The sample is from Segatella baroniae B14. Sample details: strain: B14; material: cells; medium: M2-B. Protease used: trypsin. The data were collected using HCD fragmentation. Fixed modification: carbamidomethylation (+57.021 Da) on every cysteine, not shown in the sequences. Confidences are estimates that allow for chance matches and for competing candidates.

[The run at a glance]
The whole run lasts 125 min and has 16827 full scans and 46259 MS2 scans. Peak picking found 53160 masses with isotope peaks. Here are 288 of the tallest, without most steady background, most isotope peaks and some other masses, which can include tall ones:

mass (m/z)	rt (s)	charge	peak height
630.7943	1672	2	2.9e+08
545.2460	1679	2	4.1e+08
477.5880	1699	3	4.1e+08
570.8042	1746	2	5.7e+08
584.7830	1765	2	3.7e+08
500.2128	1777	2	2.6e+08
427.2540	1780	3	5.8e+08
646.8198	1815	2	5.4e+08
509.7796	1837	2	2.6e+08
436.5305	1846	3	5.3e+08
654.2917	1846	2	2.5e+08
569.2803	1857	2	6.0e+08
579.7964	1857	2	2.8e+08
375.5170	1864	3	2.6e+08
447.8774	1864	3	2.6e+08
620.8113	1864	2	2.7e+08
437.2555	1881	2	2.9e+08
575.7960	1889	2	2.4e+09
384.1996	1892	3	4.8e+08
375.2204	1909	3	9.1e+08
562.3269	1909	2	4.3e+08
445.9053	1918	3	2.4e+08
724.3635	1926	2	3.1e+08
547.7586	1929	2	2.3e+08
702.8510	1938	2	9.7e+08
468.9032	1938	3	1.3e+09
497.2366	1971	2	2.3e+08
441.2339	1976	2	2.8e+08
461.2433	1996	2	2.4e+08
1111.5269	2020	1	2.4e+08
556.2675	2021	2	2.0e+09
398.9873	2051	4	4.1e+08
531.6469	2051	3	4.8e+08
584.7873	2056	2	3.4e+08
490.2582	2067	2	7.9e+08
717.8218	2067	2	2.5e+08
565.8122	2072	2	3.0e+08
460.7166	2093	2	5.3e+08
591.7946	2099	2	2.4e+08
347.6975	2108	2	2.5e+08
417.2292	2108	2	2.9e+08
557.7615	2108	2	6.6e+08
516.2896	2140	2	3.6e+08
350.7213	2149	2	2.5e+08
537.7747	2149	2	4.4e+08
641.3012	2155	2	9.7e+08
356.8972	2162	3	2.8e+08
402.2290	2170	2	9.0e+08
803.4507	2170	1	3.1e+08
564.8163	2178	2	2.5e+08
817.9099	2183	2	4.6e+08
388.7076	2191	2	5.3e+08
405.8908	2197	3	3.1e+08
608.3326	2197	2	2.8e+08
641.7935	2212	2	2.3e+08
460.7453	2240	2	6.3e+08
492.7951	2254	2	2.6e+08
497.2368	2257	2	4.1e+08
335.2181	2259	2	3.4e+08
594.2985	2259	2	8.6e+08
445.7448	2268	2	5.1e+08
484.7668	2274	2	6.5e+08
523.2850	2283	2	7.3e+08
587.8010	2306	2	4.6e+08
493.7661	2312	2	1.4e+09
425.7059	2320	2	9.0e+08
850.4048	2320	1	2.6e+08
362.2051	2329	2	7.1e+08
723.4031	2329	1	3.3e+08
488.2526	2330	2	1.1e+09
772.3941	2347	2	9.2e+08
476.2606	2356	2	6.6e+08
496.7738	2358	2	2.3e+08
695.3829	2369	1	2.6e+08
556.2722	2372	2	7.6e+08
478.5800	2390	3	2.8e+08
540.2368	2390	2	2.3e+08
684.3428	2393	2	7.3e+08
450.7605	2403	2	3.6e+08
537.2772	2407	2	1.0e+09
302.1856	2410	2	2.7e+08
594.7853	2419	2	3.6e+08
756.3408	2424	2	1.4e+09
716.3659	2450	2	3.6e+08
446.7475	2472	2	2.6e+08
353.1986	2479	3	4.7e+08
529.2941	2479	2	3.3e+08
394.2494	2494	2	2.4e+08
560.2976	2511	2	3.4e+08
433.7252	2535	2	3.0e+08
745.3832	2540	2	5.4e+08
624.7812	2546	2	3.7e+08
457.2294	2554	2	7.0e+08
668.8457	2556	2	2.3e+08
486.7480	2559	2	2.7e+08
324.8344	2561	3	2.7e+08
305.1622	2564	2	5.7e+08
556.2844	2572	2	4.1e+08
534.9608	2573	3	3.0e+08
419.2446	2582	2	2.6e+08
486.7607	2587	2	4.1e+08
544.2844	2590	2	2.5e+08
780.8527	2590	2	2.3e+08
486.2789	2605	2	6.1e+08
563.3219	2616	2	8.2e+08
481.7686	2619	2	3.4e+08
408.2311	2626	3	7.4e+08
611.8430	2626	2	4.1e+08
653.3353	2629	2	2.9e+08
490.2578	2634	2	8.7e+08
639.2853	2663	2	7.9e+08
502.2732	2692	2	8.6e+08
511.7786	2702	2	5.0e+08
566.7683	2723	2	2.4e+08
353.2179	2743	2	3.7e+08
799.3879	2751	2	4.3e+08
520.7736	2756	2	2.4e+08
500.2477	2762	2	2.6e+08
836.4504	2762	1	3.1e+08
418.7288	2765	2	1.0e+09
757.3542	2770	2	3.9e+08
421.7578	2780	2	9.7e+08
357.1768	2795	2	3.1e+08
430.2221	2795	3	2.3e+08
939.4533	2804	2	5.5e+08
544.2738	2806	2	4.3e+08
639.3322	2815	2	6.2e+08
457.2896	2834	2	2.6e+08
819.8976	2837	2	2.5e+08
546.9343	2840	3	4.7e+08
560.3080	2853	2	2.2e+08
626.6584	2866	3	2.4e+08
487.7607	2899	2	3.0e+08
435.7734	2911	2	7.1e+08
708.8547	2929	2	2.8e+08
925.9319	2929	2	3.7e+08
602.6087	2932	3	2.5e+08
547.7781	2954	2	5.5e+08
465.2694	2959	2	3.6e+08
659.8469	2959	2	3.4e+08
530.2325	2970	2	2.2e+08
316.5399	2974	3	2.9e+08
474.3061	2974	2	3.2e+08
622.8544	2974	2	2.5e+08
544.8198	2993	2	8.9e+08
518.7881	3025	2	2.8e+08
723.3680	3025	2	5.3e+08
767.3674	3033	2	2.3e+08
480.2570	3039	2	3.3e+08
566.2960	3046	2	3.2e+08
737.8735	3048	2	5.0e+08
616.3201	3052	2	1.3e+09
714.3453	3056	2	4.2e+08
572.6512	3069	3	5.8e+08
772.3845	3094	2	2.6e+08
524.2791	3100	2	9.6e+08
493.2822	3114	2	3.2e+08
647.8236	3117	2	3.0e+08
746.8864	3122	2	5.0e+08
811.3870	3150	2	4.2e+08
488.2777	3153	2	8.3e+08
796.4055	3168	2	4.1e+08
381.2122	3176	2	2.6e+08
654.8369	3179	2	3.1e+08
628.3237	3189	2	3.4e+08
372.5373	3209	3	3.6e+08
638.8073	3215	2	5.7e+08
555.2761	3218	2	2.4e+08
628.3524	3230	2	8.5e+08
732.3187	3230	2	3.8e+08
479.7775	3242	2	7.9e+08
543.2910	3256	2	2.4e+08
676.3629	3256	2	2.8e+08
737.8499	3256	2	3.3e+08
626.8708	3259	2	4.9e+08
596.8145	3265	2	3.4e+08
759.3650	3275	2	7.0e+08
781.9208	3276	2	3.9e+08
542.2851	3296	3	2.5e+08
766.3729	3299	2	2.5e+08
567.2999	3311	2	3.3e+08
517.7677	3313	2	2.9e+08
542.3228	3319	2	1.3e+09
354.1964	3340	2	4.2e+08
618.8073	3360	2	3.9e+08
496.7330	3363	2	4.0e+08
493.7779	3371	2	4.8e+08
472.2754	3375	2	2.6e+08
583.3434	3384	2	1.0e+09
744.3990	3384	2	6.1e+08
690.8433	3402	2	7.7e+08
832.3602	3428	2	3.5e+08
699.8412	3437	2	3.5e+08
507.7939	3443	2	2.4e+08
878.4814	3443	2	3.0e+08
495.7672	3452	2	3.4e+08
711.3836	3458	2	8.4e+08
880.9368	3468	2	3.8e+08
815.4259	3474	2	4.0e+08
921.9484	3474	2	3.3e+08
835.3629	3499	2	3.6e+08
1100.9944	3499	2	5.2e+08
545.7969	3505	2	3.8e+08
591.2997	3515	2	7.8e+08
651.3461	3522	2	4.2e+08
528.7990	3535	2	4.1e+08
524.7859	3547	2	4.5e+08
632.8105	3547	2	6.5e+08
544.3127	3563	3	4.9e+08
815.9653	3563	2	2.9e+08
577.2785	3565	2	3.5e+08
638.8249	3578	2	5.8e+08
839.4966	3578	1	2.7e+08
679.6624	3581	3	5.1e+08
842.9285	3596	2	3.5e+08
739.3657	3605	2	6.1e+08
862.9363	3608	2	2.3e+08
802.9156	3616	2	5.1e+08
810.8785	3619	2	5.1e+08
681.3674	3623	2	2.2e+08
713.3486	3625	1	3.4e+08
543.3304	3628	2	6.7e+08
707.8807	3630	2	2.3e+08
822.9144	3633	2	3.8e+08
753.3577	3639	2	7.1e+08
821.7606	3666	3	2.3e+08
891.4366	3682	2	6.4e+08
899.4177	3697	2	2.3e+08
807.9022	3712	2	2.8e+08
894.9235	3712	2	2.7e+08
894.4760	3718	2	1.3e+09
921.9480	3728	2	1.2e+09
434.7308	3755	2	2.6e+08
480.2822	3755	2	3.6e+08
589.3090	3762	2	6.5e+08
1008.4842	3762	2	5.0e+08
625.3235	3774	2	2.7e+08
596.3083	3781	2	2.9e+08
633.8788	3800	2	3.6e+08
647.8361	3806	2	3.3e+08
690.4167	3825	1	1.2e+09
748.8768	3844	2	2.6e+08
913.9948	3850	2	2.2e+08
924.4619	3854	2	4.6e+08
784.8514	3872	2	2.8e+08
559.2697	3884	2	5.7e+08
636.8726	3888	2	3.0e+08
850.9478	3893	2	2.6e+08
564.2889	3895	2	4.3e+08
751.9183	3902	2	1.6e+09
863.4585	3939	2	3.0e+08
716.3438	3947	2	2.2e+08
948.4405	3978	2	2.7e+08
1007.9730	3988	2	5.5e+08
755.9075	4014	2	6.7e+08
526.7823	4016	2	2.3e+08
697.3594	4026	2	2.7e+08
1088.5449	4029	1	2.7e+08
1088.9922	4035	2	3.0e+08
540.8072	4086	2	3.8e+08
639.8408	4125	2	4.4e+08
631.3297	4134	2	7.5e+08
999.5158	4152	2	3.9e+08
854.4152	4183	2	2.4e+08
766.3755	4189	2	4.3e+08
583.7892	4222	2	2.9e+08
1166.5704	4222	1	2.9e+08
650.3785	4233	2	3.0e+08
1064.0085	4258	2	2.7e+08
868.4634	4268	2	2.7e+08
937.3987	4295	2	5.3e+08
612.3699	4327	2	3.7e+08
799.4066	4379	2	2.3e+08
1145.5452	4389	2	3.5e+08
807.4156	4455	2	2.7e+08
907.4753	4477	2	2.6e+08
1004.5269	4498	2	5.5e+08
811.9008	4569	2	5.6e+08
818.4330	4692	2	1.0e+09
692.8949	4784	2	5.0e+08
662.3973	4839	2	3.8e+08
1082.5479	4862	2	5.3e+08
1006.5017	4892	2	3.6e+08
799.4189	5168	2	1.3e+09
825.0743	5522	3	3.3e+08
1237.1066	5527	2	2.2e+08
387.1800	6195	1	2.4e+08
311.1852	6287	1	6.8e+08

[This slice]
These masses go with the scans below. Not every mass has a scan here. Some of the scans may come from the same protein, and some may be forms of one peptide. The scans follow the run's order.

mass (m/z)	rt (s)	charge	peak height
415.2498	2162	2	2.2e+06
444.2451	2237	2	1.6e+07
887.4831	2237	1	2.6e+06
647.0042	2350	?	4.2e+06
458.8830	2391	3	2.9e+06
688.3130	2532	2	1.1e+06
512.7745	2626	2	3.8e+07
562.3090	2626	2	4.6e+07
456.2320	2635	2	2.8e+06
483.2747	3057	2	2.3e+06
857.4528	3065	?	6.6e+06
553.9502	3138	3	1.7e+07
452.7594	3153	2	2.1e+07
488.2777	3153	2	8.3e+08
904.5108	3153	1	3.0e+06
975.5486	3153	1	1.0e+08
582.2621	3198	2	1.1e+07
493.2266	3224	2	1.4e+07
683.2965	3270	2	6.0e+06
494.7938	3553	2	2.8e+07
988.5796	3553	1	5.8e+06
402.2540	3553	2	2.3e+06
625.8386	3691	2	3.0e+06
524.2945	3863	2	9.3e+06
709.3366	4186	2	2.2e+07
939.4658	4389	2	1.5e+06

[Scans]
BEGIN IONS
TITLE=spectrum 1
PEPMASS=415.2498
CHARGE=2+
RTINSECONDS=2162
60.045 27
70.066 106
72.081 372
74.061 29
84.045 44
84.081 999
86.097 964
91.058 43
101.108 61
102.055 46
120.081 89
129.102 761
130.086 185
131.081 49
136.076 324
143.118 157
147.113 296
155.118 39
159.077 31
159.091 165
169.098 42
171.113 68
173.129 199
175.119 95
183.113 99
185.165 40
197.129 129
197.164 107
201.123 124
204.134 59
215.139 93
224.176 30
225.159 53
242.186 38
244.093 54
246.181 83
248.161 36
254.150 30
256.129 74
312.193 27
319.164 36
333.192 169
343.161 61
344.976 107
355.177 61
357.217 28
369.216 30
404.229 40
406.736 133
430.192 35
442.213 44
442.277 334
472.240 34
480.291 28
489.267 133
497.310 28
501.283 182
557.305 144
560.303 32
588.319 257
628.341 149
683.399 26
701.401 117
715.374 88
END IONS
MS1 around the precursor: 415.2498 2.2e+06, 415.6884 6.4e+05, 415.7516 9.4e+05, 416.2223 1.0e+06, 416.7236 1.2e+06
Fragment annotation: 60.05 imm S, 70.07 imm P, 84.08 imm K-NH3, 86.10 imm L/I, 101.11 a1, 129.10 y1-H2O, 130.09 y1-NH3, 147.11 y1, 159.09 imm W, 224.18 b2-H2O, 225.16 b2-NH3, 242.19 b2, 256.13 SPA internal, 312.19 b3-NH3, 333.19 y2, 355.18 PAW internal, 369.22 LSPA internal, 404.23 y3, 406.74 p-NH3++, 442.21 SPAW internal, 480.29 b5-NH3, 497.31 b5, 501.28 y4, 588.32 y5, 683.40 b6, 701.40 y6
Likeliest peptide: KLSPAWK
Match confidence: high

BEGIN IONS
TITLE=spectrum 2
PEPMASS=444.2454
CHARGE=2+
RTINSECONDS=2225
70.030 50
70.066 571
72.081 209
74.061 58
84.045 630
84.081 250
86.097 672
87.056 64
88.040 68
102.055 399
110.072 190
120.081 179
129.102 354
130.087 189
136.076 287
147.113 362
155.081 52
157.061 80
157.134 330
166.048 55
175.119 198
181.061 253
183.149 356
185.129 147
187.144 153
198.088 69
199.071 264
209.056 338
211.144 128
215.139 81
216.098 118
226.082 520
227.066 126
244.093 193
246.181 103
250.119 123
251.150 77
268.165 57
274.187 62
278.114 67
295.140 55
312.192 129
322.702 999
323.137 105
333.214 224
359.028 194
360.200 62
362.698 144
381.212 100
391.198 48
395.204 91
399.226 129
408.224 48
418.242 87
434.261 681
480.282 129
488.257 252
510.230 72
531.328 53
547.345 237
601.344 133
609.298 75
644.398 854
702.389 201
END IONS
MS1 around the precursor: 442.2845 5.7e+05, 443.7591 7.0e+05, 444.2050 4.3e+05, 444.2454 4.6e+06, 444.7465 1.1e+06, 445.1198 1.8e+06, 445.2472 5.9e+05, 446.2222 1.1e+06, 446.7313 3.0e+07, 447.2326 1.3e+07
Fragment annotation: 70.07 imm P, 72.08 imm V, 74.06 imm T, 84.05 imm E-H2O, 84.08 imm K-NH3, 86.10 imm L/I, 87.06 imm N, 102.06 a1, 129.10 y1-H2O, 130.09 y1-NH3, 147.11 y1, 183.15 PI-CO internal, 187.14 IT-CO internal, 211.14 PI internal, 215.14 IT internal, 216.10 a2, 226.08 b2-H2O, 227.07 b2-NH3, 244.09 b2, 246.18 y2, 312.19 PIT internal, 322.70 y6++, 323.14 b3-H2O, 333.21 y3, 399.23 PITS internal, 434.26 y4, 547.35 y5, 644.40 y6
Likeliest peptide: ENPITSVK
Match confidence: high

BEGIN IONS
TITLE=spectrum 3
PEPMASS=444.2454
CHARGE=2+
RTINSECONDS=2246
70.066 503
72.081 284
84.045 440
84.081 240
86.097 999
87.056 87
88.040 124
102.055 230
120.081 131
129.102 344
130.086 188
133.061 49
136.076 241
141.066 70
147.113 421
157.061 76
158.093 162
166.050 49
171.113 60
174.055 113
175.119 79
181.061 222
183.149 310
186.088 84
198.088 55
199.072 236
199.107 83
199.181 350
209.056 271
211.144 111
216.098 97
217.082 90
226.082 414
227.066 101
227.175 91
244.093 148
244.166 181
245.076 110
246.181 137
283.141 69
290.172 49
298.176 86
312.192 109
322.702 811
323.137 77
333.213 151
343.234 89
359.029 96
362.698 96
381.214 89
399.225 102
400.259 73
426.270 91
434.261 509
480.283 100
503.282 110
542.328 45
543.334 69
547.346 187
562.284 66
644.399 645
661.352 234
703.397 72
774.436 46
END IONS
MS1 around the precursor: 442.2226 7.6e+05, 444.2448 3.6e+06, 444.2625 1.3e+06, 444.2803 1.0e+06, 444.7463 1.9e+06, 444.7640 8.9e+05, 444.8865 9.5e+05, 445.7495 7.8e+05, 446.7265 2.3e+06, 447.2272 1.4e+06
Same precursor as scan 2 and at about the same time. The peaks in common include scan 2's b2, y1, y2, y3, y4, y5, y6 and y6++.
Fragment annotation: 70.07 imm P, 72.08 imm V, 84.05 imm E-H2O, 84.08 imm K-NH3, 86.10 imm L/I, 87.06 imm N, 102.06 a1, 129.10 y1-H2O, 130.09 y1-NH3, 147.11 y1, 183.15 PI-CO internal, 211.14 PI internal, 216.10 a2, 226.08 b2-H2O, 227.07 b2-NH3, 244.09 b2, 246.18 y2, 312.19 PIT internal, 322.70 y6++, 323.14 b3-H2O, 333.21 y3, 399.23 PITS internal, 434.26 y4, 547.35 y5, 644.40 y6
Likeliest peptide: ENPITSVK
Match confidence: high

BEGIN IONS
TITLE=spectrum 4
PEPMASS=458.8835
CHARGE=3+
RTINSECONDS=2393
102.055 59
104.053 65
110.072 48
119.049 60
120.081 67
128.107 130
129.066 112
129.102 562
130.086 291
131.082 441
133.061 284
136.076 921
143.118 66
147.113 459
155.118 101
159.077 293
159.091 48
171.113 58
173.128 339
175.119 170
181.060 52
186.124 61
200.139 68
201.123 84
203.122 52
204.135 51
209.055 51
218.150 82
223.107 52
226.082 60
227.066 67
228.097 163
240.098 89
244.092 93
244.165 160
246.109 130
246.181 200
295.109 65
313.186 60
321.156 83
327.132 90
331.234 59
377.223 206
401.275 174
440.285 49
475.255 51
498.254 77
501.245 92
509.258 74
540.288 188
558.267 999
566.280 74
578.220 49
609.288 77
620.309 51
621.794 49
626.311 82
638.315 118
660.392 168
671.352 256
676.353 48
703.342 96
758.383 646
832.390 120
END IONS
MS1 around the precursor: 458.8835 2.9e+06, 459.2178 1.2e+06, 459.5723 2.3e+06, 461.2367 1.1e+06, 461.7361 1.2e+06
Fragment annotation: 102.06 imm E, 104.05 imm M, 129.10 y1-H2O, 130.09 y1-NH3, 136.08 imm Y, 147.11 y1, 226.08 b2-H2O, 227.07 b2-NH3, 244.09 b2, 246.18 y2, 377.22 y3, 509.26 y8++, 540.29 y4, 566.28 y9++, 621.79 y10-NH3++, 703.34 y5, 832.39 y6
Likeliest peptide: DQNGKEYYMVK
Match confidence: high

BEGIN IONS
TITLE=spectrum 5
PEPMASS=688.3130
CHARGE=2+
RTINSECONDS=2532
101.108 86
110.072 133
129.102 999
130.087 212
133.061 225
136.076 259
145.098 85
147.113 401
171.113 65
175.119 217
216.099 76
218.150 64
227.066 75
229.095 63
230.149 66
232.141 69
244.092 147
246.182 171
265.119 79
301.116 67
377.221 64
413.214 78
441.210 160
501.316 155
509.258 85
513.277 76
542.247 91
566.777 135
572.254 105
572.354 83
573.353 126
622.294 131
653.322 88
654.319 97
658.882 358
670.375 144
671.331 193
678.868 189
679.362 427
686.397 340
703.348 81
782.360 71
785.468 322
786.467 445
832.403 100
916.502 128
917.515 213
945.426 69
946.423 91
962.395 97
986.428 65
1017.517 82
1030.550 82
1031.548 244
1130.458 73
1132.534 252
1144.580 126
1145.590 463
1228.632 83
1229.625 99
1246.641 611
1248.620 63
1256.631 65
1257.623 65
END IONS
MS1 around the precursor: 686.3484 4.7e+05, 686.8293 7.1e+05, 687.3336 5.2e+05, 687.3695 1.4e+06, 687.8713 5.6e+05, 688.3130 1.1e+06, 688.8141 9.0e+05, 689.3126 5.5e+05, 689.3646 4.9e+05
Compared with scan 4, the neutral mass is about 0.98 Da heavier. Shared peaks include that scan's b2, y1, y2, y3, y5, y6 and y8++. Moved by the same mass, divided by the ion's charge: that scan's y9++ to 566.78.
Fragment annotation: 101.11 imm K, 129.10 y1-H2O, 130.09 y1-NH3, 136.08 imm Y, 147.11 y1, 216.10 a2, 227.07 b2-NH3, 244.09 b2, 246.18 y2, 301.12 QN(deam)G internal, 377.22 y3, 509.26 y8++, 566.78 y9++, 622.29 y10-NH3++, 703.35 y5, 832.40 y6, 1017.52 y8, 1130.46 b9, 1132.53 y9
Likeliest peptide: DQN(deam)GKEYYMVK
Match confidence: high

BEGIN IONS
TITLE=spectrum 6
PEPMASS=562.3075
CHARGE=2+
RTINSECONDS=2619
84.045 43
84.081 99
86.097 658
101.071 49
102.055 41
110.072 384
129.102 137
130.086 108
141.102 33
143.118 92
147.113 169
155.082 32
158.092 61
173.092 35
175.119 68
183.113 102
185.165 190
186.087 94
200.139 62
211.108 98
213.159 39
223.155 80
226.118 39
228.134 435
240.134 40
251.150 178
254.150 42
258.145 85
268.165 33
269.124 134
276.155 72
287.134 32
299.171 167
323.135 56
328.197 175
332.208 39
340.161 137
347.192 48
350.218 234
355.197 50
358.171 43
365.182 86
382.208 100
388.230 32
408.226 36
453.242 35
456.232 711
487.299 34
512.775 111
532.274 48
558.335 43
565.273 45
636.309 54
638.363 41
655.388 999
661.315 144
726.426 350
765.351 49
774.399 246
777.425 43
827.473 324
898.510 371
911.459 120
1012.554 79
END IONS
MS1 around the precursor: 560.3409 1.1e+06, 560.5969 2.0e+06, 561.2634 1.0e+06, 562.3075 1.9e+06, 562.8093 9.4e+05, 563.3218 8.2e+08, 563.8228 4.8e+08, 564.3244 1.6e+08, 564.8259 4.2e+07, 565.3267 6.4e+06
Fragment annotation: 84.05 imm E-H2O, 84.08 imm K-NH3, 86.10 imm L/I, 102.06 imm E, 110.07 imm H, 129.10 y1-H2O, 130.09 y1-NH3, 147.11 y1, 185.17 a2, 213.16 b2, 258.15 y2-H2O, 276.16 y2, 332.21 b3-H2O, 347.19 y3, 350.22 b3, 456.23 y8++, 512.78 y9++, 532.27 y5, 661.32 y6, 774.40 y7, 777.43 b7, 911.46 y8
Likeliest peptide: VLHLENAAEK
Match confidence: high

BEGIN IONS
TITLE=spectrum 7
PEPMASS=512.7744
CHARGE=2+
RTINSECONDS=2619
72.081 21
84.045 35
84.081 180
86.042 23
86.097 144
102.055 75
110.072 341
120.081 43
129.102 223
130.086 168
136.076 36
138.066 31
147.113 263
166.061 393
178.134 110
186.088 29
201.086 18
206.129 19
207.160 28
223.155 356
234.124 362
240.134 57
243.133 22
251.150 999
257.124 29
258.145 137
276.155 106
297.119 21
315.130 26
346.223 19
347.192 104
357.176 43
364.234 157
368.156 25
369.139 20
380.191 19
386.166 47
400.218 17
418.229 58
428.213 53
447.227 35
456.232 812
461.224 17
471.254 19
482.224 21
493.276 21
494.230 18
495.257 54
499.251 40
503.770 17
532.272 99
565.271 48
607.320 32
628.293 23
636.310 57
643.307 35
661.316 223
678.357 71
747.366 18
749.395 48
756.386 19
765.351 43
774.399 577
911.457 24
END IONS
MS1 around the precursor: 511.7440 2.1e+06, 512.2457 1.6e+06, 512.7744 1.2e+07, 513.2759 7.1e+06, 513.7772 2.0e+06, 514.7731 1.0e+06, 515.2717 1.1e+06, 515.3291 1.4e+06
Against scan 6, this peptide measures about 99.07 Da lighter. The two peak together, so the shorter may have broken off the longer in the ion source. Recurring here: scan 6's y1, y2, y3, y5, y6, y7, y8 and y8++. Moved by the same mass: that scan's b3 to 251.15 (b2 here), b7 to 678.36 (b6 here).
Fragment annotation: 84.05 imm E-H2O, 84.08 imm K-NH3, 86.10 imm L/I, 102.06 imm E, 110.07 imm H, 129.10 y1-H2O, 130.09 y1-NH3, 147.11 y1, 186.09 NA internal, 201.09 AE internal, 223.16 a2, 243.13 LE internal, 251.15 b2, 257.12 NAA internal, 258.15 y2-H2O, 276.16 y2, 297.12 ENA-H2O internal, 315.13 ENA internal, 346.22 b3-H2O, 347.19 y3, 357.18 LEN internal, 364.23 b3, 380.19 HLE internal, 386.17 ENAA internal, 400.22 y4-H2O, 418.23 y4, 428.21 LENA internal, 447.23 y8-H2O++, 456.23 y8++, 493.28 b4, 503.77 p-H2O++, 532.27 y5, 607.32 b5, 643.31 y6-H2O, 661.32 y6, 678.36 b6, 749.40 b7, 756.39 y7-H2O, 774.40 y7, 911.46 y8
Likeliest peptide: LHLENAAEK
Match confidence: high

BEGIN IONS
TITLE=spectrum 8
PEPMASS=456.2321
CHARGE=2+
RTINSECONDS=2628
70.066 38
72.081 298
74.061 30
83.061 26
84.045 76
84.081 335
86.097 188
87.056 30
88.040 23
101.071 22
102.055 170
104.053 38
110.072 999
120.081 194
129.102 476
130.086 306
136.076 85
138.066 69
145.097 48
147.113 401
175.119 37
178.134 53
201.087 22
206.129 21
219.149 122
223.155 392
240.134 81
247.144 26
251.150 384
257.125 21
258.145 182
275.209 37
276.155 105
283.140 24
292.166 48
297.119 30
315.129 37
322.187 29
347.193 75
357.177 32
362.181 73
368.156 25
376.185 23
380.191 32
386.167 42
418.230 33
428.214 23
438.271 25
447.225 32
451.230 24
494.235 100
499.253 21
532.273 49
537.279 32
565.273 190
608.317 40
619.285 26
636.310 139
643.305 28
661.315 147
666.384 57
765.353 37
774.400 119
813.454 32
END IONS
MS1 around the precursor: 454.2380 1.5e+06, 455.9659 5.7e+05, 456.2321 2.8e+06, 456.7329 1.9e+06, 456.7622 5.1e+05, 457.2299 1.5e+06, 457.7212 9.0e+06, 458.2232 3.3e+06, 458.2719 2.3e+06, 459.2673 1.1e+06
Against scan 7, this peptide measures about 113.08 Da lighter. Recurring here: scan 7's y1, y2, y3, y4, y5, y6 and y7. Shifted by that mass: scan 7's b3 to 251.15 (b2 here), b4 to 380.19 (b3 here), b5 to 494.24 (b4 here), b6 to 565.27 (b5 here), b7 to 636.31 (b6 here).
Fragment annotation: 84.05 imm E-H2O, 84.08 imm K-NH3, 86.10 imm L/I, 87.06 imm N, 102.06 imm E, 110.07 imm H, 129.10 y1-H2O, 130.09 y1-NH3, 147.11 y1, 201.09 AE internal, 223.16 a2, 251.15 b2, 257.13 NAA internal, 258.15 y2-H2O, 276.16 y2, 283.14 b5++, 297.12 ENA-H2O internal, 315.13 ENA internal, 347.19 y3, 357.18 LEN internal, 362.18 b3-H2O, 380.19 b3, 386.17 ENAA internal, 418.23 y4, 428.21 LENA internal, 447.23 p-H2O++, 494.24 b4, 532.27 y5, 537.28 a5, 565.27 b5, 608.32 a6, 619.29 b6-NH3, 636.31 b6, 643.31 y6-H2O, 661.32 y6, 765.35 b7, 774.40 y7
Likeliest peptide: HLENAAEK
Match confidence: high

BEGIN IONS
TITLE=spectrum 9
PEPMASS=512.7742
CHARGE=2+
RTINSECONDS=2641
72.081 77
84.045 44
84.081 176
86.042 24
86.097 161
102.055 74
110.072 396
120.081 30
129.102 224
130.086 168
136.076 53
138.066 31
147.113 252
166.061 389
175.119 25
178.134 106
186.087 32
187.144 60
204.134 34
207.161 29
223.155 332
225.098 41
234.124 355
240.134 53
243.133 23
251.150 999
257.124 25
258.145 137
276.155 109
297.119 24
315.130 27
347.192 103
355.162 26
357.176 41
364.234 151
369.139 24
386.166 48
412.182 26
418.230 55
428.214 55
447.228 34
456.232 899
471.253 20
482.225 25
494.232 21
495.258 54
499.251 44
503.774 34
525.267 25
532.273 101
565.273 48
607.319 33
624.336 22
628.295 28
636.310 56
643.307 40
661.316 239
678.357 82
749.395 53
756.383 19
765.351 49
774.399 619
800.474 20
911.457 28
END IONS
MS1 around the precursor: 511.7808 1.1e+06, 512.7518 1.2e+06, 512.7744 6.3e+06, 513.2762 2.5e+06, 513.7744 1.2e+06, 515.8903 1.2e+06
The same precursor as scan 7 and at about the same time. The peaks in common include that scan's y2, y3, y4, y5, y6, y7, y8 and y8++.
Fragment annotation: 84.05 imm E-H2O, 84.08 imm K-NH3, 86.10 imm L/I, 102.06 imm E, 110.07 imm H, 129.10 y1-H2O, 130.09 y1-NH3, 147.11 y1, 186.09 NA internal, 223.16 a2, 243.13 LE internal, 251.15 b2, 257.12 NAA internal, 258.15 y2-H2O, 276.16 y2, 297.12 ENA-H2O internal, 315.13 ENA internal, 347.19 y3, 357.18 LEN internal, 364.23 b3, 386.17 ENAA internal, 418.23 y4, 428.21 LENA internal, 447.23 y8-H2O++, 456.23 y8++, 494.23 HLEN internal, 503.77 p-H2O++, 532.27 y5, 607.32 b5, 643.31 y6-H2O, 661.32 y6, 678.36 b6, 749.40 b7, 756.38 y7-H2O, 774.40 y7, 911.46 y8
Likeliest peptide: LHLENAAEK
Match confidence: high

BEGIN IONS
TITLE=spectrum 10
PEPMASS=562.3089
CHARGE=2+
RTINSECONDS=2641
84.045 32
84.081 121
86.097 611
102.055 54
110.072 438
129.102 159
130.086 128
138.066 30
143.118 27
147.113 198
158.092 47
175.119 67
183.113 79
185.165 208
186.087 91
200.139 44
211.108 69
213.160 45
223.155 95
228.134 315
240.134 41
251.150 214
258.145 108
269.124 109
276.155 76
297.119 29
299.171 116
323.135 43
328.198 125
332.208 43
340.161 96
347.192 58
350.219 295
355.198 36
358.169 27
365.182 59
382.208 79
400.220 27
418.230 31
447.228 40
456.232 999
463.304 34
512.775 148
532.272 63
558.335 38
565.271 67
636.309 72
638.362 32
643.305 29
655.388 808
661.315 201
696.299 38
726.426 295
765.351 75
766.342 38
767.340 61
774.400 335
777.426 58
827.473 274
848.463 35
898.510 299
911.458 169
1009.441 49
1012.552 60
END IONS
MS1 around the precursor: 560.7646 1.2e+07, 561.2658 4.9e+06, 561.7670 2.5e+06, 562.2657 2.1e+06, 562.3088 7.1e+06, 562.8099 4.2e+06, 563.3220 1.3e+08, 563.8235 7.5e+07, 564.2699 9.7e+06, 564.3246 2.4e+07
The same precursor as scan 6 and at about the same time. Recurring here: scan 6's y2, y3, y5, y6, y7, y8, y8++ and y9++.
Fragment annotation: 84.05 imm E-H2O, 84.08 imm K-NH3, 86.10 imm L/I, 102.06 imm E, 110.07 imm H, 129.10 y1-H2O, 130.09 y1-NH3, 147.11 y1, 158.09 NA-CO internal, 185.17 a2, 186.09 NA internal, 213.16 b2, 223.16 LH-CO internal, 251.15 LH internal, 258.15 y2-H2O, 276.16 y2, 332.21 b3-H2O, 347.19 y3, 350.22 b3, 400.22 y4-H2O, 418.23 y4, 447.23 y8-H2O++, 456.23 y8++, 463.30 b4, 512.78 y9++, 532.27 y5, 643.31 y6-H2O, 661.32 y6, 774.40 y7, 777.43 b7, 848.46 b8, 911.46 y8
Likeliest peptide: VLHLENAAEK
Match confidence: high

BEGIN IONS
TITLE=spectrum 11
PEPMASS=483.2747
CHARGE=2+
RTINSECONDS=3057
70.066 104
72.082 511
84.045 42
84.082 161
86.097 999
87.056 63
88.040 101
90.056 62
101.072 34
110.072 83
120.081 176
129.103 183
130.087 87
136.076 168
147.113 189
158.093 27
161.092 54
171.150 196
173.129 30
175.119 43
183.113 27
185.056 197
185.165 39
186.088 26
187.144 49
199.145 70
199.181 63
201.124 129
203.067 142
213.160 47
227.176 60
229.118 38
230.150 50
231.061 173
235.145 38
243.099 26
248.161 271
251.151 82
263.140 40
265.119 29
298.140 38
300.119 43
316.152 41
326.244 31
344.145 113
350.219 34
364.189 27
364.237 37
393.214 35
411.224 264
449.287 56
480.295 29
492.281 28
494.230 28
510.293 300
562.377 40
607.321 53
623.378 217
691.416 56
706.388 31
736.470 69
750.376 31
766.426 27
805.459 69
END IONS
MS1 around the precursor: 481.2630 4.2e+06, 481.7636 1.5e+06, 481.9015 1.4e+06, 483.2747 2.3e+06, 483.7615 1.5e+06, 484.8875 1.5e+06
Fragment annotation: 72.08 imm V, 84.05 imm E-H2O, 86.10 imm L/I, 87.06 imm N, 90.06 y1, 110.07 imm H, 161.09 y2, 171.15 a2, 199.15 b2, 350.22 VLH internal, 364.24 LHL internal, 449.29 b4, 562.38 b5, 691.42 b6, 750.38 y7-NH3, 805.46 b7
Likeliest peptide: VVLHLENAA
Match confidence: medium

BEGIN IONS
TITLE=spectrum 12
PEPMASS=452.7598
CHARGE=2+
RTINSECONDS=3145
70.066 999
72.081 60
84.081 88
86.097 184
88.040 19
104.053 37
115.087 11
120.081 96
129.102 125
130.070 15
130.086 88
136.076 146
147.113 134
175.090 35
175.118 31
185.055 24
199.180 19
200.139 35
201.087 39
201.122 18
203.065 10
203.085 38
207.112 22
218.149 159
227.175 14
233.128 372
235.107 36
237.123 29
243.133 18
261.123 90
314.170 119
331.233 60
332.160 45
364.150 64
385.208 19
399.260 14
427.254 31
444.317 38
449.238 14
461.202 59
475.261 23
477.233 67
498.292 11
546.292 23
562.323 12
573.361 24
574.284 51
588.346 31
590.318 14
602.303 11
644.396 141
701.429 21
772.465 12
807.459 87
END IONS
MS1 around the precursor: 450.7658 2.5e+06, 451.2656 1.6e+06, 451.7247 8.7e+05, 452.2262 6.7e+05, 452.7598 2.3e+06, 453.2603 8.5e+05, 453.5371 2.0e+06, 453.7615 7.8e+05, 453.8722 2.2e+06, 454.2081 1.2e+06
Fragment annotation: 70.07 imm P, 84.08 imm K-NH3, 86.10 imm L/I, 129.10 y1-H2O, 130.09 y1-NH3, 136.08 imm Y, 147.11 y1, 199.18 LI-CO internal, 200.14 y2-H2O, 201.09 AE internal, 201.12 y2-NH3, 207.11 YA-CO internal, 218.15 y2, 227.18 LI internal, 233.13 a2, 235.11 YA internal, 243.13 EL internal, 261.12 b2, 314.17 AEL internal, 331.23 y3, 332.16 b3, 364.15 YAE internal, 427.25 AELI internal, 444.32 y4, 461.20 b4, 477.23 YAEL internal, 546.29 a5, 573.36 y5, 574.28 b5, 644.40 y6, 807.46 y7
Likeliest peptide: PYAELIAK
Match confidence: high

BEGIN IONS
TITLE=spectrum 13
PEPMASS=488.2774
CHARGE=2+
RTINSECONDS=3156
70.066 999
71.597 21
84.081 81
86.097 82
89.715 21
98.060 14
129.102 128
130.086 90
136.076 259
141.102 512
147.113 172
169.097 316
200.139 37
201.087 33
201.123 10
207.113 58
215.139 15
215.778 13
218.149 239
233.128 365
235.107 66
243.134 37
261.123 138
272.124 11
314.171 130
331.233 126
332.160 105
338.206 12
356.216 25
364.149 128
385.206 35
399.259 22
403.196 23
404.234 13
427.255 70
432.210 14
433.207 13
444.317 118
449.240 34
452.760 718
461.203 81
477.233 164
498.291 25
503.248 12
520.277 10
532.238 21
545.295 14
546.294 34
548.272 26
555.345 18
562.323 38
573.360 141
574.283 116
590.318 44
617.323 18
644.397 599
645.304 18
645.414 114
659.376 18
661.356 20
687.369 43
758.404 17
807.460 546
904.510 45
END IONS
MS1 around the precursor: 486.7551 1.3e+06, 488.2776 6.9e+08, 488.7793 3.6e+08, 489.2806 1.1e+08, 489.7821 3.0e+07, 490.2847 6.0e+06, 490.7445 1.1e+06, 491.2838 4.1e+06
Relative to scan 12, the neutral mass is about 71.04 Da heavier. The two peak together, so the shorter may have broken off the longer in the ion source. Shared peaks include that scan's y1, y2, y3, y4, y5, y6 and y7. Shifted by that mass: scan 12's b2 to 332.16 (b3 here), b3 to 403.20 (b4 here), b4 to 532.24 (b5 here).
Fragment annotation: 70.07 imm P, 84.08 imm K-NH3, 86.10 imm L/I, 129.10 y1-H2O, 130.09 y1-NH3, 136.08 imm Y, 141.10 a2, 147.11 y1, 169.10 b2, 200.14 y2-H2O, 201.09 AE internal, 201.12 y2-NH3, 207.11 YA-CO internal, 215.14 EL-CO internal, 218.15 y2, 233.13 PY-CO internal, 235.11 YA internal, 243.13 EL internal, 261.12 PY internal, 314.17 AEL internal, 331.23 y3, 332.16 b3, 338.21 ELI-H2O internal, 356.22 ELI internal, 364.15 YAE internal, 403.20 b4, 404.23 y7++, 427.26 AELI internal, 444.32 y4, 452.76 y8++, 461.20 PYAE internal, 477.23 YAEL internal, 532.24 b5, 555.35 y5-H2O, 573.36 y5, 574.28 PYAEL internal, 644.40 y6, 687.37 PYAELI internal, 758.40 b7, 807.46 y7, 904.51 y8
Likeliest peptide: APYAELIAK
Match confidence: high

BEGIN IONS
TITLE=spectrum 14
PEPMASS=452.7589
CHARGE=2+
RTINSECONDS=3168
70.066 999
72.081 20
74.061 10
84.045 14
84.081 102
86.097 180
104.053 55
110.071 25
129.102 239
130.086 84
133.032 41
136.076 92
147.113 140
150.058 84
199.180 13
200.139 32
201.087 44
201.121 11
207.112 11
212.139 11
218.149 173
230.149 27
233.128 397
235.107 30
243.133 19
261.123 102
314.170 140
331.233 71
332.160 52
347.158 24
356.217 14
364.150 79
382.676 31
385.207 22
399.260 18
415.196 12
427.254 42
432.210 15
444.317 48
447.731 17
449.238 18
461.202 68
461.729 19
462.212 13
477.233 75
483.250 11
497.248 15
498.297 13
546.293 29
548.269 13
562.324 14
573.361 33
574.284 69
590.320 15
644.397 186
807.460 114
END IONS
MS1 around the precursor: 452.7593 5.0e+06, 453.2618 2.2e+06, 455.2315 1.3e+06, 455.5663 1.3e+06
The same precursor as scan 12 and at about the same time. Shared peaks include that scan's b5, y1, y2, y3, y4, y5, y6 and y7.
Fragment annotation: 70.07 imm P, 84.05 imm E-H2O, 84.08 imm K-NH3, 86.10 imm L/I, 129.10 y1-H2O, 130.09 y1-NH3, 136.08 imm Y, 147.11 y1, 200.14 y2-H2O, 201.09 AE internal, 201.12 y2-NH3, 207.11 YA-CO internal, 218.15 y2, 233.13 a2, 235.11 YA internal, 243.13 EL internal, 261.12 b2, 314.17 AEL internal, 331.23 y3, 332.16 b3, 356.22 ELI internal, 364.15 YAE internal, 427.25 AELI internal, 444.32 y4, 461.20 b4, 477.23 YAEL internal, 546.29 a5, 573.36 y5, 574.28 b5, 644.40 y6, 807.46 y7
Likeliest peptide: PYAELIAK
Match confidence: high

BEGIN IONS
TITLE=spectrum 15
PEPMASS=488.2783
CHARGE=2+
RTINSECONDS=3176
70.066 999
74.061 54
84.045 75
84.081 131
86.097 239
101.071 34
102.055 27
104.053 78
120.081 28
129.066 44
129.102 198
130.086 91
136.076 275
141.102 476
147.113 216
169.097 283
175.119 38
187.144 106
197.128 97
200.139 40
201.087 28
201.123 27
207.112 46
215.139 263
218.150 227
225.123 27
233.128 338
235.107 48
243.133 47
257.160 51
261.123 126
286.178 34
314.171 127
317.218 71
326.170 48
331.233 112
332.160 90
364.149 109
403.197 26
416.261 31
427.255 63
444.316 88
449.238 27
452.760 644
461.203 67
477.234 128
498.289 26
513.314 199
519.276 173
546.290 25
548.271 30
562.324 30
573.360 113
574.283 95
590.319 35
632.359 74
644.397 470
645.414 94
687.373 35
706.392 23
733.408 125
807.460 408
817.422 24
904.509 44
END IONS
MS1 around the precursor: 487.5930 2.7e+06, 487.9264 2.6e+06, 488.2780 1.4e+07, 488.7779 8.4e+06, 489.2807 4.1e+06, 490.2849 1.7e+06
The same precursor as scan 13 and at about the same time. The peaks in common include that scan's y2, y3, y4, y5, y6, y7, y8 and y8++.
Fragment annotation: 70.07 imm P, 84.05 imm E-H2O, 84.08 imm K-NH3, 86.10 imm L/I, 102.06 imm E, 129.10 y1-H2O, 130.09 y1-NH3, 136.08 imm Y, 141.10 a2, 147.11 y1, 169.10 b2, 200.14 y2-H2O, 201.09 AE internal, 201.12 y2-NH3, 207.11 YA-CO internal, 215.14 EL-CO internal, 218.15 y2, 225.12 EL-H2O internal, 233.13 PY-CO internal, 235.11 YA internal, 243.13 EL internal, 261.12 PY internal, 314.17 AEL internal, 331.23 y3, 332.16 b3, 364.15 YAE internal, 403.20 b4, 427.26 AELI internal, 444.32 y4, 452.76 y8++, 461.20 PYAE internal, 477.23 YAEL internal, 573.36 y5, 574.28 PYAEL internal, 644.40 y6, 687.37 PYAELI internal, 807.46 y7, 904.51 y8
Likeliest peptide: APYAELIAK
Match confidence: high

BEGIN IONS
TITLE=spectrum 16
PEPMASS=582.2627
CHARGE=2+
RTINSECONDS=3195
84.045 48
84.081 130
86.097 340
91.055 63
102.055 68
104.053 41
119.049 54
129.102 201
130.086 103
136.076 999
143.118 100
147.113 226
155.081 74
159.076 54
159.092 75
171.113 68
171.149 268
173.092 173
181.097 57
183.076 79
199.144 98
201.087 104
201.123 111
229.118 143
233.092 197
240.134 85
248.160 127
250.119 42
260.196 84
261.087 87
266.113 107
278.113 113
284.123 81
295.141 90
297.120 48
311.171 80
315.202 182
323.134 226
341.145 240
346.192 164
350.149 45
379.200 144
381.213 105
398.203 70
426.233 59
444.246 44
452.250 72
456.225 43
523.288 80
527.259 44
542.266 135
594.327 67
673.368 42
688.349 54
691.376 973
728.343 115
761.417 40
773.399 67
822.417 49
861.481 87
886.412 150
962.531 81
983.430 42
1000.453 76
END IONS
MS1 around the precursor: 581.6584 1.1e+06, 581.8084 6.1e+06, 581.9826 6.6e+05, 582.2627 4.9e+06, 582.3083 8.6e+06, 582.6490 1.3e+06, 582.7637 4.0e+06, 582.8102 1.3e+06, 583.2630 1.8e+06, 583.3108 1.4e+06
Fragment annotation: 84.08 imm K-NH3, 104.05 imm M, 129.10 y1-H2O, 130.09 y1-NH3, 136.08 imm Y, 147.11 y1, 159.09 imm W, 248.16 y2, 250.12 a2, 261.09 b2-NH3, 278.11 b2, 379.20 y3, 542.27 y4, 728.34 y5, 886.41 y7, 983.43 y8-NH3, 1000.45 y8
Likeliest peptide: YNGTWYMTK
Match confidence: high

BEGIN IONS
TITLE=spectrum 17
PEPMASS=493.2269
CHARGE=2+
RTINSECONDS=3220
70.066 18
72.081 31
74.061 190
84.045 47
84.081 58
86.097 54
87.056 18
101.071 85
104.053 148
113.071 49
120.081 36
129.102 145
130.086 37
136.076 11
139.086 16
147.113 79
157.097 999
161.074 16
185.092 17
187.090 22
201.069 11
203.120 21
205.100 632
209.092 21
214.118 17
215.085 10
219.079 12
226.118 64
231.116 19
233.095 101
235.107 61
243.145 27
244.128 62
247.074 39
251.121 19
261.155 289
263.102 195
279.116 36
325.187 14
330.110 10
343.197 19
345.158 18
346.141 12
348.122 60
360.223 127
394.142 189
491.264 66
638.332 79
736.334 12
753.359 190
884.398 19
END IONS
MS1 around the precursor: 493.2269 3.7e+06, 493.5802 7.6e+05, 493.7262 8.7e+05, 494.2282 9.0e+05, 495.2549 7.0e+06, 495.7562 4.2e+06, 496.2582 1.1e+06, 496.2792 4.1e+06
Fragment annotation: 72.08 imm V, 74.06 a1, 84.08 imm K-NH3, 87.06 imm N, 104.05 imm M, 120.08 imm F, 129.10 y1-H2O, 130.09 y1-NH3, 147.11 y1, 203.12 MV-CO internal, 205.10 a2, 214.12 VN internal, 215.09 b2-H2O, 219.08 MD-CO internal, 231.12 MV internal, 233.10 b2, 235.11 DF-CO internal, 243.15 y2-H2O, 244.13 y2-NH3, 247.07 MD internal, 251.12 FM-CO internal, 261.16 y2, 263.10 DF internal, 279.12 FM internal, 330.11 b3-H2O, 343.20 y3-NH3, 345.16 MVN internal, 348.12 b3, 360.22 y3, 394.14 MDF internal, 491.26 y4, 638.33 y5, 736.33 y6-NH3, 753.36 y6, 884.40 y7
Likeliest peptide: TMDFMVNK
Match confidence: high

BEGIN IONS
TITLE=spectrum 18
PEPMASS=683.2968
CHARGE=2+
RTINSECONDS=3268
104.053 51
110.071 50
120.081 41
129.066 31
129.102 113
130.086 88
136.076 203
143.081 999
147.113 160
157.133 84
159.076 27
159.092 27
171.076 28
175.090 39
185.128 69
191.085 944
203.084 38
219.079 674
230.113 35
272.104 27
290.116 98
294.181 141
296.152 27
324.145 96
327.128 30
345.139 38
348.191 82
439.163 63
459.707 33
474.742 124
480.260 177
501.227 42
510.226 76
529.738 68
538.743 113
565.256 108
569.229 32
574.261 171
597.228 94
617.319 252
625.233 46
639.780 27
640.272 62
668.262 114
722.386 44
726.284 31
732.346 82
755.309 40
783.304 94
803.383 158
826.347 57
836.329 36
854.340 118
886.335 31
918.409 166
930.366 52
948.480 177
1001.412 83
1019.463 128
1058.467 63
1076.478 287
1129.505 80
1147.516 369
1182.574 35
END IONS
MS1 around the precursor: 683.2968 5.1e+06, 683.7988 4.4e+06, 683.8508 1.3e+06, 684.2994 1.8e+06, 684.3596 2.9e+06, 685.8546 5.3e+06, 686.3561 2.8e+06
Fragment annotation: 104.05 imm M, 110.07 imm H, 120.08 imm F, 129.07 AG internal, 129.10 y1-H2O, 130.09 y1-NH3, 147.11 y1, 159.08 GT internal, 159.09 imm W, 175.09 MA-CO internal, 191.09 a2, 203.08 MA internal, 219.08 b2, 230.11 AGT internal, 272.10 b3-H2O, 290.12 b3, 294.18 y2, 296.15 HW-CO internal, 324.15 HW internal, 345.14 AGTD internal, 459.71 y7++, 480.26 y3, 501.23 y8-H2O++, 529.74 y9-H2O++, 538.74 y9++, 565.26 y10-H2O++, 574.26 y10++, 617.32 y4, 639.78 y11++, 732.35 y5, 803.38 y6, 886.34 b9, 918.41 y7, 1019.46 y8, 1058.47 y9-H2O, 1076.48 y9, 1129.51 y10-H2O, 1147.52 y10
Likeliest peptide: SMAGTDADHWFK
Match confidence: high

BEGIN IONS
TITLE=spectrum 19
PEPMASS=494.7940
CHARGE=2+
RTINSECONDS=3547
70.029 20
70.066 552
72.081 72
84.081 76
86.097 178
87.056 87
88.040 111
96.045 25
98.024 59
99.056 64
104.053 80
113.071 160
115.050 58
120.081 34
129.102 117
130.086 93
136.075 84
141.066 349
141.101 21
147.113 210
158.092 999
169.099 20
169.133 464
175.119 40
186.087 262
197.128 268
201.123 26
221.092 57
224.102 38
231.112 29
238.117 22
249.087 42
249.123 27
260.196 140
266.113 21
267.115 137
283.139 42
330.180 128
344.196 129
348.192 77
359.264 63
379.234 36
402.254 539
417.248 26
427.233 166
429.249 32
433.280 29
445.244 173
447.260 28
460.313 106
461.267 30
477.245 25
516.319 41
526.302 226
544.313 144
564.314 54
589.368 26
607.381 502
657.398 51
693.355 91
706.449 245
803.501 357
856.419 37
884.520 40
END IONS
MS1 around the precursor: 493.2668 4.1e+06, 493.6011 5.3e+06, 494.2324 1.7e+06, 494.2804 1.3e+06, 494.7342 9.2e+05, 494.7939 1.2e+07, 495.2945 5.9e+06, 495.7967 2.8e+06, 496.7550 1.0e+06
Fragment annotation: 70.07 imm P, 72.08 imm V, 84.08 imm K-NH3, 86.10 imm L/I, 87.06 a1, 120.08 imm F, 129.10 y1-H2O, 130.09 y1-NH3, 147.11 y1, 158.09 a2, 169.13 PV-CO internal, 186.09 b2, 197.13 PV internal, 201.12 TV internal, 231.11 FT-H2O internal, 249.12 FT internal, 260.20 y2, 266.11 b3-NH3, 283.14 b3, 330.18 VFT-H2O internal, 344.20 PVF internal, 348.19 VFT internal, 359.26 y3, 402.25 y7++, 445.24 PVFT internal, 447.26 VFTV internal, 460.31 y4, 544.31 PVFTV internal, 589.37 y5-H2O, 607.38 y5, 657.40 PVFTVI internal, 706.45 y6, 803.50 y7
Likeliest peptide: NAPVFTVIK
Match confidence: high
Likely also present: MYEFLER, 2+, precursor 494.23. Ions: 175.12 y1, 417.25 y3, 564.31 y4, 693.36 y5, 856.42 y6

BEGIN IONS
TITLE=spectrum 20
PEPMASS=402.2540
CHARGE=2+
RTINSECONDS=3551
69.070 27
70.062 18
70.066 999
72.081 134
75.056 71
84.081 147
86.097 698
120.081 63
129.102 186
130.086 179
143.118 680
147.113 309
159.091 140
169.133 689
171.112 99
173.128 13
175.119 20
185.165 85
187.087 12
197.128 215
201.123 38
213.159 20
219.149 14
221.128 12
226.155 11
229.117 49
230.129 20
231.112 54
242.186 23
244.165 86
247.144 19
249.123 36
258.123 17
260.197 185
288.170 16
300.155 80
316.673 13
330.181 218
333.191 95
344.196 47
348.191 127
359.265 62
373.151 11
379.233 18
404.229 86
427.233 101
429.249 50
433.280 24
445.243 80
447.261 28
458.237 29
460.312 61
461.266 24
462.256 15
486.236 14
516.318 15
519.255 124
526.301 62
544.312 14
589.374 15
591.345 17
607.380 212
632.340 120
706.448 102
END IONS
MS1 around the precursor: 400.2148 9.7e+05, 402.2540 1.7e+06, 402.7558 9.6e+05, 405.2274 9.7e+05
Compared with scan 19, the neutral mass is about 185.08 Da lighter. The two peak together, so the shorter may have broken off the longer in the ion source. The peaks in common include that scan's y1, y2, y3, y4, y5 and y6.
Fragment annotation: 70.07 imm P, 72.08 imm V, 84.08 imm K-NH3, 86.10 imm L/I, 120.08 imm F, 129.10 y1-H2O, 130.09 y1-NH3, 147.11 y1, 169.13 a2, 173.13 TV-CO internal, 185.17 VI-CO internal, 197.13 b2, 201.12 TV internal, 213.16 VI internal, 219.15 VF-CO internal, 221.13 FT-CO internal, 231.11 FT-H2O internal, 242.19 y2-H2O, 247.14 VF internal, 249.12 FT internal, 260.20 y2, 330.18 VFT-H2O internal, 344.20 b3, 348.19 VFT internal, 359.27 y3, 427.23 b4-H2O, 445.24 b4, 447.26 VFTV internal, 460.31 y4, 516.32 a5, 526.30 b5-H2O, 544.31 b5, 589.37 y5-H2O, 607.38 y5, 706.45 y6
Likeliest peptide: PVFTVIK
Match confidence: high

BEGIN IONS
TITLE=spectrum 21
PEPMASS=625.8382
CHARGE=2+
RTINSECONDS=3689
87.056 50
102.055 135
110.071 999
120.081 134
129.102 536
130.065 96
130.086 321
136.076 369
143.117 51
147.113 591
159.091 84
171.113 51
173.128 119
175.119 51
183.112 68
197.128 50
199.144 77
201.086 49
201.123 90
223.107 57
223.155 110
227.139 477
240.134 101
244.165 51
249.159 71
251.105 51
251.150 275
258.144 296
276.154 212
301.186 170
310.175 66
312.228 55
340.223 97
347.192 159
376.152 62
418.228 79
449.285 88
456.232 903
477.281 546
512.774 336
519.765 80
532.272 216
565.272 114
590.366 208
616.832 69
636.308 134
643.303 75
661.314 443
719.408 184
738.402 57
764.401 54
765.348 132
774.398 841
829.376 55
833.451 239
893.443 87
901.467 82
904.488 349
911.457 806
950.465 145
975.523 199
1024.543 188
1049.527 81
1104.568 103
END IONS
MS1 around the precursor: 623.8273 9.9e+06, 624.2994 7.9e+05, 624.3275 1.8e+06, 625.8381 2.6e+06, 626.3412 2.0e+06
Against scan 10, the neutral mass is about 127.06 Da heavier. Shared peaks include that scan's y3, y4, y5, y6, y7, y8, y8++ and y9++. Shifted by that mass: scan 10's b2 to 340.22 (b3 here), b3 to 477.28 (b4 here), b4 to 590.37 (b5 here), b7 to 904.49 (b8 here), b8 to 975.52 (b9 here).
Fragment annotation: 87.06 imm N, 102.06 imm E, 110.07 imm H, 129.10 y1-H2O, 130.09 y1-NH3, 147.11 y1, 199.14 a2, 201.09 AE internal, 223.16 LH-CO internal, 227.14 b2, 251.15 LH internal, 258.14 y2-H2O, 276.15 y2, 312.23 a3, 340.22 b3, 347.19 y3, 418.23 y4, 449.29 a4, 456.23 y8++, 477.28 b4, 512.77 y9++, 532.27 y5, 590.37 b5, 616.83 p-H2O++, 643.30 y6-H2O, 661.31 y6, 719.41 b6, 774.40 y7, 833.45 b7, 893.44 y8-H2O, 904.49 b8, 911.46 y8, 975.52 b9, 1024.54 y9, 1104.57 b10
Likeliest peptide: (fo)-VVLHLENAAEK
Match confidence: fairly high

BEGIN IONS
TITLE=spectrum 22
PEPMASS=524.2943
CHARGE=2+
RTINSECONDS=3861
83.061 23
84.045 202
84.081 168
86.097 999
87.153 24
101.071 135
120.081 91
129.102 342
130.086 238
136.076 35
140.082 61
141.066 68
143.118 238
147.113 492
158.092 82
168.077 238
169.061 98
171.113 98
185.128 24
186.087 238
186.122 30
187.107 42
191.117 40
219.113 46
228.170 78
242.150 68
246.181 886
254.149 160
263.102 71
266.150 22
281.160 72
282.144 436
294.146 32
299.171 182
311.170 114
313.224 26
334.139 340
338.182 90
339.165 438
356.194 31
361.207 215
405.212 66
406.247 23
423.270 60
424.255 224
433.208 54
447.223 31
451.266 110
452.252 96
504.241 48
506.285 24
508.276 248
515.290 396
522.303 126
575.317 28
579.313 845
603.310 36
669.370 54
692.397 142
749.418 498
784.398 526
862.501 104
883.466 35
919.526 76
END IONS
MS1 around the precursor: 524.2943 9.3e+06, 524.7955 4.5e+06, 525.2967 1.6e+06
Fragment annotation: 84.05 imm Q-NH3, 84.08 imm K-NH3, 86.10 imm L/I, 101.07 a1, 120.08 imm F, 129.10 y1-H2O, 130.09 y1-NH3, 143.12 GL-CO internal, 147.11 y1, 158.09 a2, 168.08 b2-H2O, 169.06 b2-NH3, 171.11 GL internal, 185.13 IA internal, 186.09 b2, 191.12 AF-CO internal, 219.11 AF internal, 228.17 y2-H2O, 242.15 GIA internal, 246.18 y2, 263.10 FD internal, 281.16 b3-H2O, 282.14 b3-NH3, 299.17 b3, 334.14 AFD internal, 338.18 b4-H2O, 339.17 b4-NH3, 356.19 b4, 361.21 y3, 433.21 AFDV internal, 447.22 IAFD internal, 451.27 b5-H2O, 452.25 b5-NH3, 508.28 y4, 515.29 p-H2O++, 522.30 b6-H2O, 579.31 y5, 669.37 b7-H2O, 692.40 y6, 749.42 y7, 784.40 b8-H2O, 862.50 y8, 883.47 b9-H2O, 919.53 y9
Likeliest peptide: QGLGIAFDVK
Match confidence: high

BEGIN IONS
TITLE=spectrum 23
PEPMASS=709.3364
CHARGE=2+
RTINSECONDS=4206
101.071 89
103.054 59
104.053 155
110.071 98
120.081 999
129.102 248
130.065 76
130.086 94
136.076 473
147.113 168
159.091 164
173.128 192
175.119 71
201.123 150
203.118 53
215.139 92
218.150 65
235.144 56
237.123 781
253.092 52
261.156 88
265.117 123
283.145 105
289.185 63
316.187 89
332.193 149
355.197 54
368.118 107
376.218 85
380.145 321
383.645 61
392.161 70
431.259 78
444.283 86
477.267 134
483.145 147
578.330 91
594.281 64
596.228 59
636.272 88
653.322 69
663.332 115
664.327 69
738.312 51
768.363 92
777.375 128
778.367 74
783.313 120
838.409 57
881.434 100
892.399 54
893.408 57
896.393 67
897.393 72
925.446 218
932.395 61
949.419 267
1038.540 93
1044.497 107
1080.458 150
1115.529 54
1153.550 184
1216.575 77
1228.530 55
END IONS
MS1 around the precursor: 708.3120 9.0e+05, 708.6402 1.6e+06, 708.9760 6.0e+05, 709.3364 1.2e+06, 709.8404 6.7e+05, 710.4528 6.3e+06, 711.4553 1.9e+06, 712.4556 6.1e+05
Fragment annotation: 104.05 imm M, 120.08 imm F, 129.10 y1-H2O, 130.09 y1-NH3, 136.08 imm Y, 147.11 y1, 173.13 LS-CO internal, 201.12 LS internal, 237.12 a2, 261.16 y2, 265.12 b2, 332.19 y3, 380.15 b3, 431.26 y4, 578.33 y5, 838.41 y7, 925.45 y8, 1038.54 y9, 1153.55 y10
Likeliest peptide: TYDLSEMFVANK
Match confidence: high
Likely also present: WSAYQM(ox)LFMGDNGETSAAK, 3+, precursor 708.31. Ions: 218.15 y2, 289.19 y3, 376.22 y4, 477.27 y5, 636.27 b5, 663.33 y7, 777.38 y8, 783.31 b6, 892.40 y9, 896.39 b7, 949.42 y10, 1080.46 y11

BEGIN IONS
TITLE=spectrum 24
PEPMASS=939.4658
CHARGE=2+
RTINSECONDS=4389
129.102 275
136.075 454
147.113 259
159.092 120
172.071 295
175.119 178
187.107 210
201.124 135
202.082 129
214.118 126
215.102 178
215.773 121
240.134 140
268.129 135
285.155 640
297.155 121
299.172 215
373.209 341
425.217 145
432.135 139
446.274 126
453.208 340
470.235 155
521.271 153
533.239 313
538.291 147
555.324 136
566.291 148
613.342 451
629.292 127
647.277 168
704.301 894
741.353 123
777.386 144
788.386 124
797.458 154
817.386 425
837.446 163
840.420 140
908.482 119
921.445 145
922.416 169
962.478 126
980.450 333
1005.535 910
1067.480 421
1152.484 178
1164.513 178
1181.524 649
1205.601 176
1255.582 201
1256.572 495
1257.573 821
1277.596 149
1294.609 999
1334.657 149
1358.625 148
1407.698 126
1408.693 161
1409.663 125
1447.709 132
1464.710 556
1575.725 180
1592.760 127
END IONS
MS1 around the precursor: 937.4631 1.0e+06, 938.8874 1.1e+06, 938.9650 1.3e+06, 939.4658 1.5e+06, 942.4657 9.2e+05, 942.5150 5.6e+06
Fragment annotation: 129.10 y1-H2O, 136.08 imm Y, 147.11 y1, 172.07 b2, 202.08 NS internal, 268.13 b3-NH3, 285.16 b3, 299.17 GLQ internal, 373.21 y3, 453.21 b5-NH3, 470.24 b5, 533.24 y4, 566.29 b6-NH3, 647.28 y5, 704.30 y6, 817.39 y7, 980.45 y8, 1067.48 y9, 1181.52 y10, 1294.61 y11, 1407.70 y12, 1408.69 y12 isotope, 1464.71 y13, 1592.76 y14
Likeliest peptide: NGLQGILNSYIGNCPEK picked at isotope +1
Match confidence: high

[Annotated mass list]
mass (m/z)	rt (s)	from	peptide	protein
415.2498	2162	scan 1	KLSPAWK	Aminopeptidase (D8DZE9)
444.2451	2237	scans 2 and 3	ENPITSVK	Aminopeptidase (D8DZE9)
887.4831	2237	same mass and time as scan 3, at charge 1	ENPITSVK	Aminopeptidase (D8DZE9)
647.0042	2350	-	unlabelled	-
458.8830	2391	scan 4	DQNGKEYYMVK	Aminopeptidase (D8DZE9)
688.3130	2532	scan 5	DQN(deam)GKEYYMVK	Aminopeptidase (D8DZE9)
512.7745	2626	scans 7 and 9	LHLENAAEK	Type IV secretion system putative lipoprotein virB7 (D8DXY0)
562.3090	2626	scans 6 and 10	VLHLENAAEK	Type IV secretion system putative lipoprotein virB7 (D8DXY0)
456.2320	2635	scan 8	HLENAAEK	Type IV secretion system putative lipoprotein virB7 (D8DXY0)
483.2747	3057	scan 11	VVLHLENAA (uncertain)	Type IV secretion system putative lipoprotein virB7 (D8DXY0), if the peptide is right
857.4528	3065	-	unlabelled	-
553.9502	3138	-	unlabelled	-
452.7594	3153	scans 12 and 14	PYAELIAK	Type IV secretion system putative lipoprotein virB7 (D8DXY0)
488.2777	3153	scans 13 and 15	APYAELIAK	Type IV secretion system putative lipoprotein virB7 (D8DXY0)
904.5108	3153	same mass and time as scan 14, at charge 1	PYAELIAK	Type IV secretion system putative lipoprotein virB7 (D8DXY0)
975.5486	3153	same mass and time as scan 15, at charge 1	APYAELIAK	Type IV secretion system putative lipoprotein virB7 (D8DXY0)
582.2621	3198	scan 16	YNGTWYMTK	Aminopeptidase (D8DZE9)
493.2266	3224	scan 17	TMDFMVNK	Aminopeptidase (D8DZE9)
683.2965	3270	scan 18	SMAGTDADHWFK	Aminopeptidase (D8DZE9)
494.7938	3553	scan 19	NAPVFTVIK	Aminopeptidase (D8DZE9)
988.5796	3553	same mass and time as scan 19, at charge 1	NAPVFTVIK	Aminopeptidase (D8DZE9)
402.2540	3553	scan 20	PVFTVIK	Aminopeptidase (D8DZE9)
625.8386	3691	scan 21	(fo)-VVLHLENAAEK	Type IV secretion system putative lipoprotein virB7 (D8DXY0)
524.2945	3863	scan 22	QGLGIAFDVK	Aminopeptidase (D8DZE9)
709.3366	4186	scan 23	TYDLSEMFVANK	Aminopeptidase (D8DZE9)
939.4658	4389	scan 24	NGLQGILNSYIGNCPEK picked at isotope +1	Aminopeptidase (D8DZE9)

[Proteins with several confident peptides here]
- Scans 1, 2, 3, 4, 5, 16, 17, 18, 19, 20, 22, 23 and 24: 11 peptides of Aminopeptidase (PBR_2509, D8DZE9, Segatella baroniae). These scans cover residues 31-47, 75-86, 163-186, 274-283, 287-298, 348-358, 367-375 and 382-389 of its 402 residues.
- Scans 6, 7, 8, 9, 10, 12, 13, 14, 15 and 21: 6 peptides of Type IV secretion system putative lipoprotein virB7 (PBR_0329, D8DXY0, Segatella baroniae). These scans cover residues 320-339 of its 339 residues. Scan 11 may belong here too.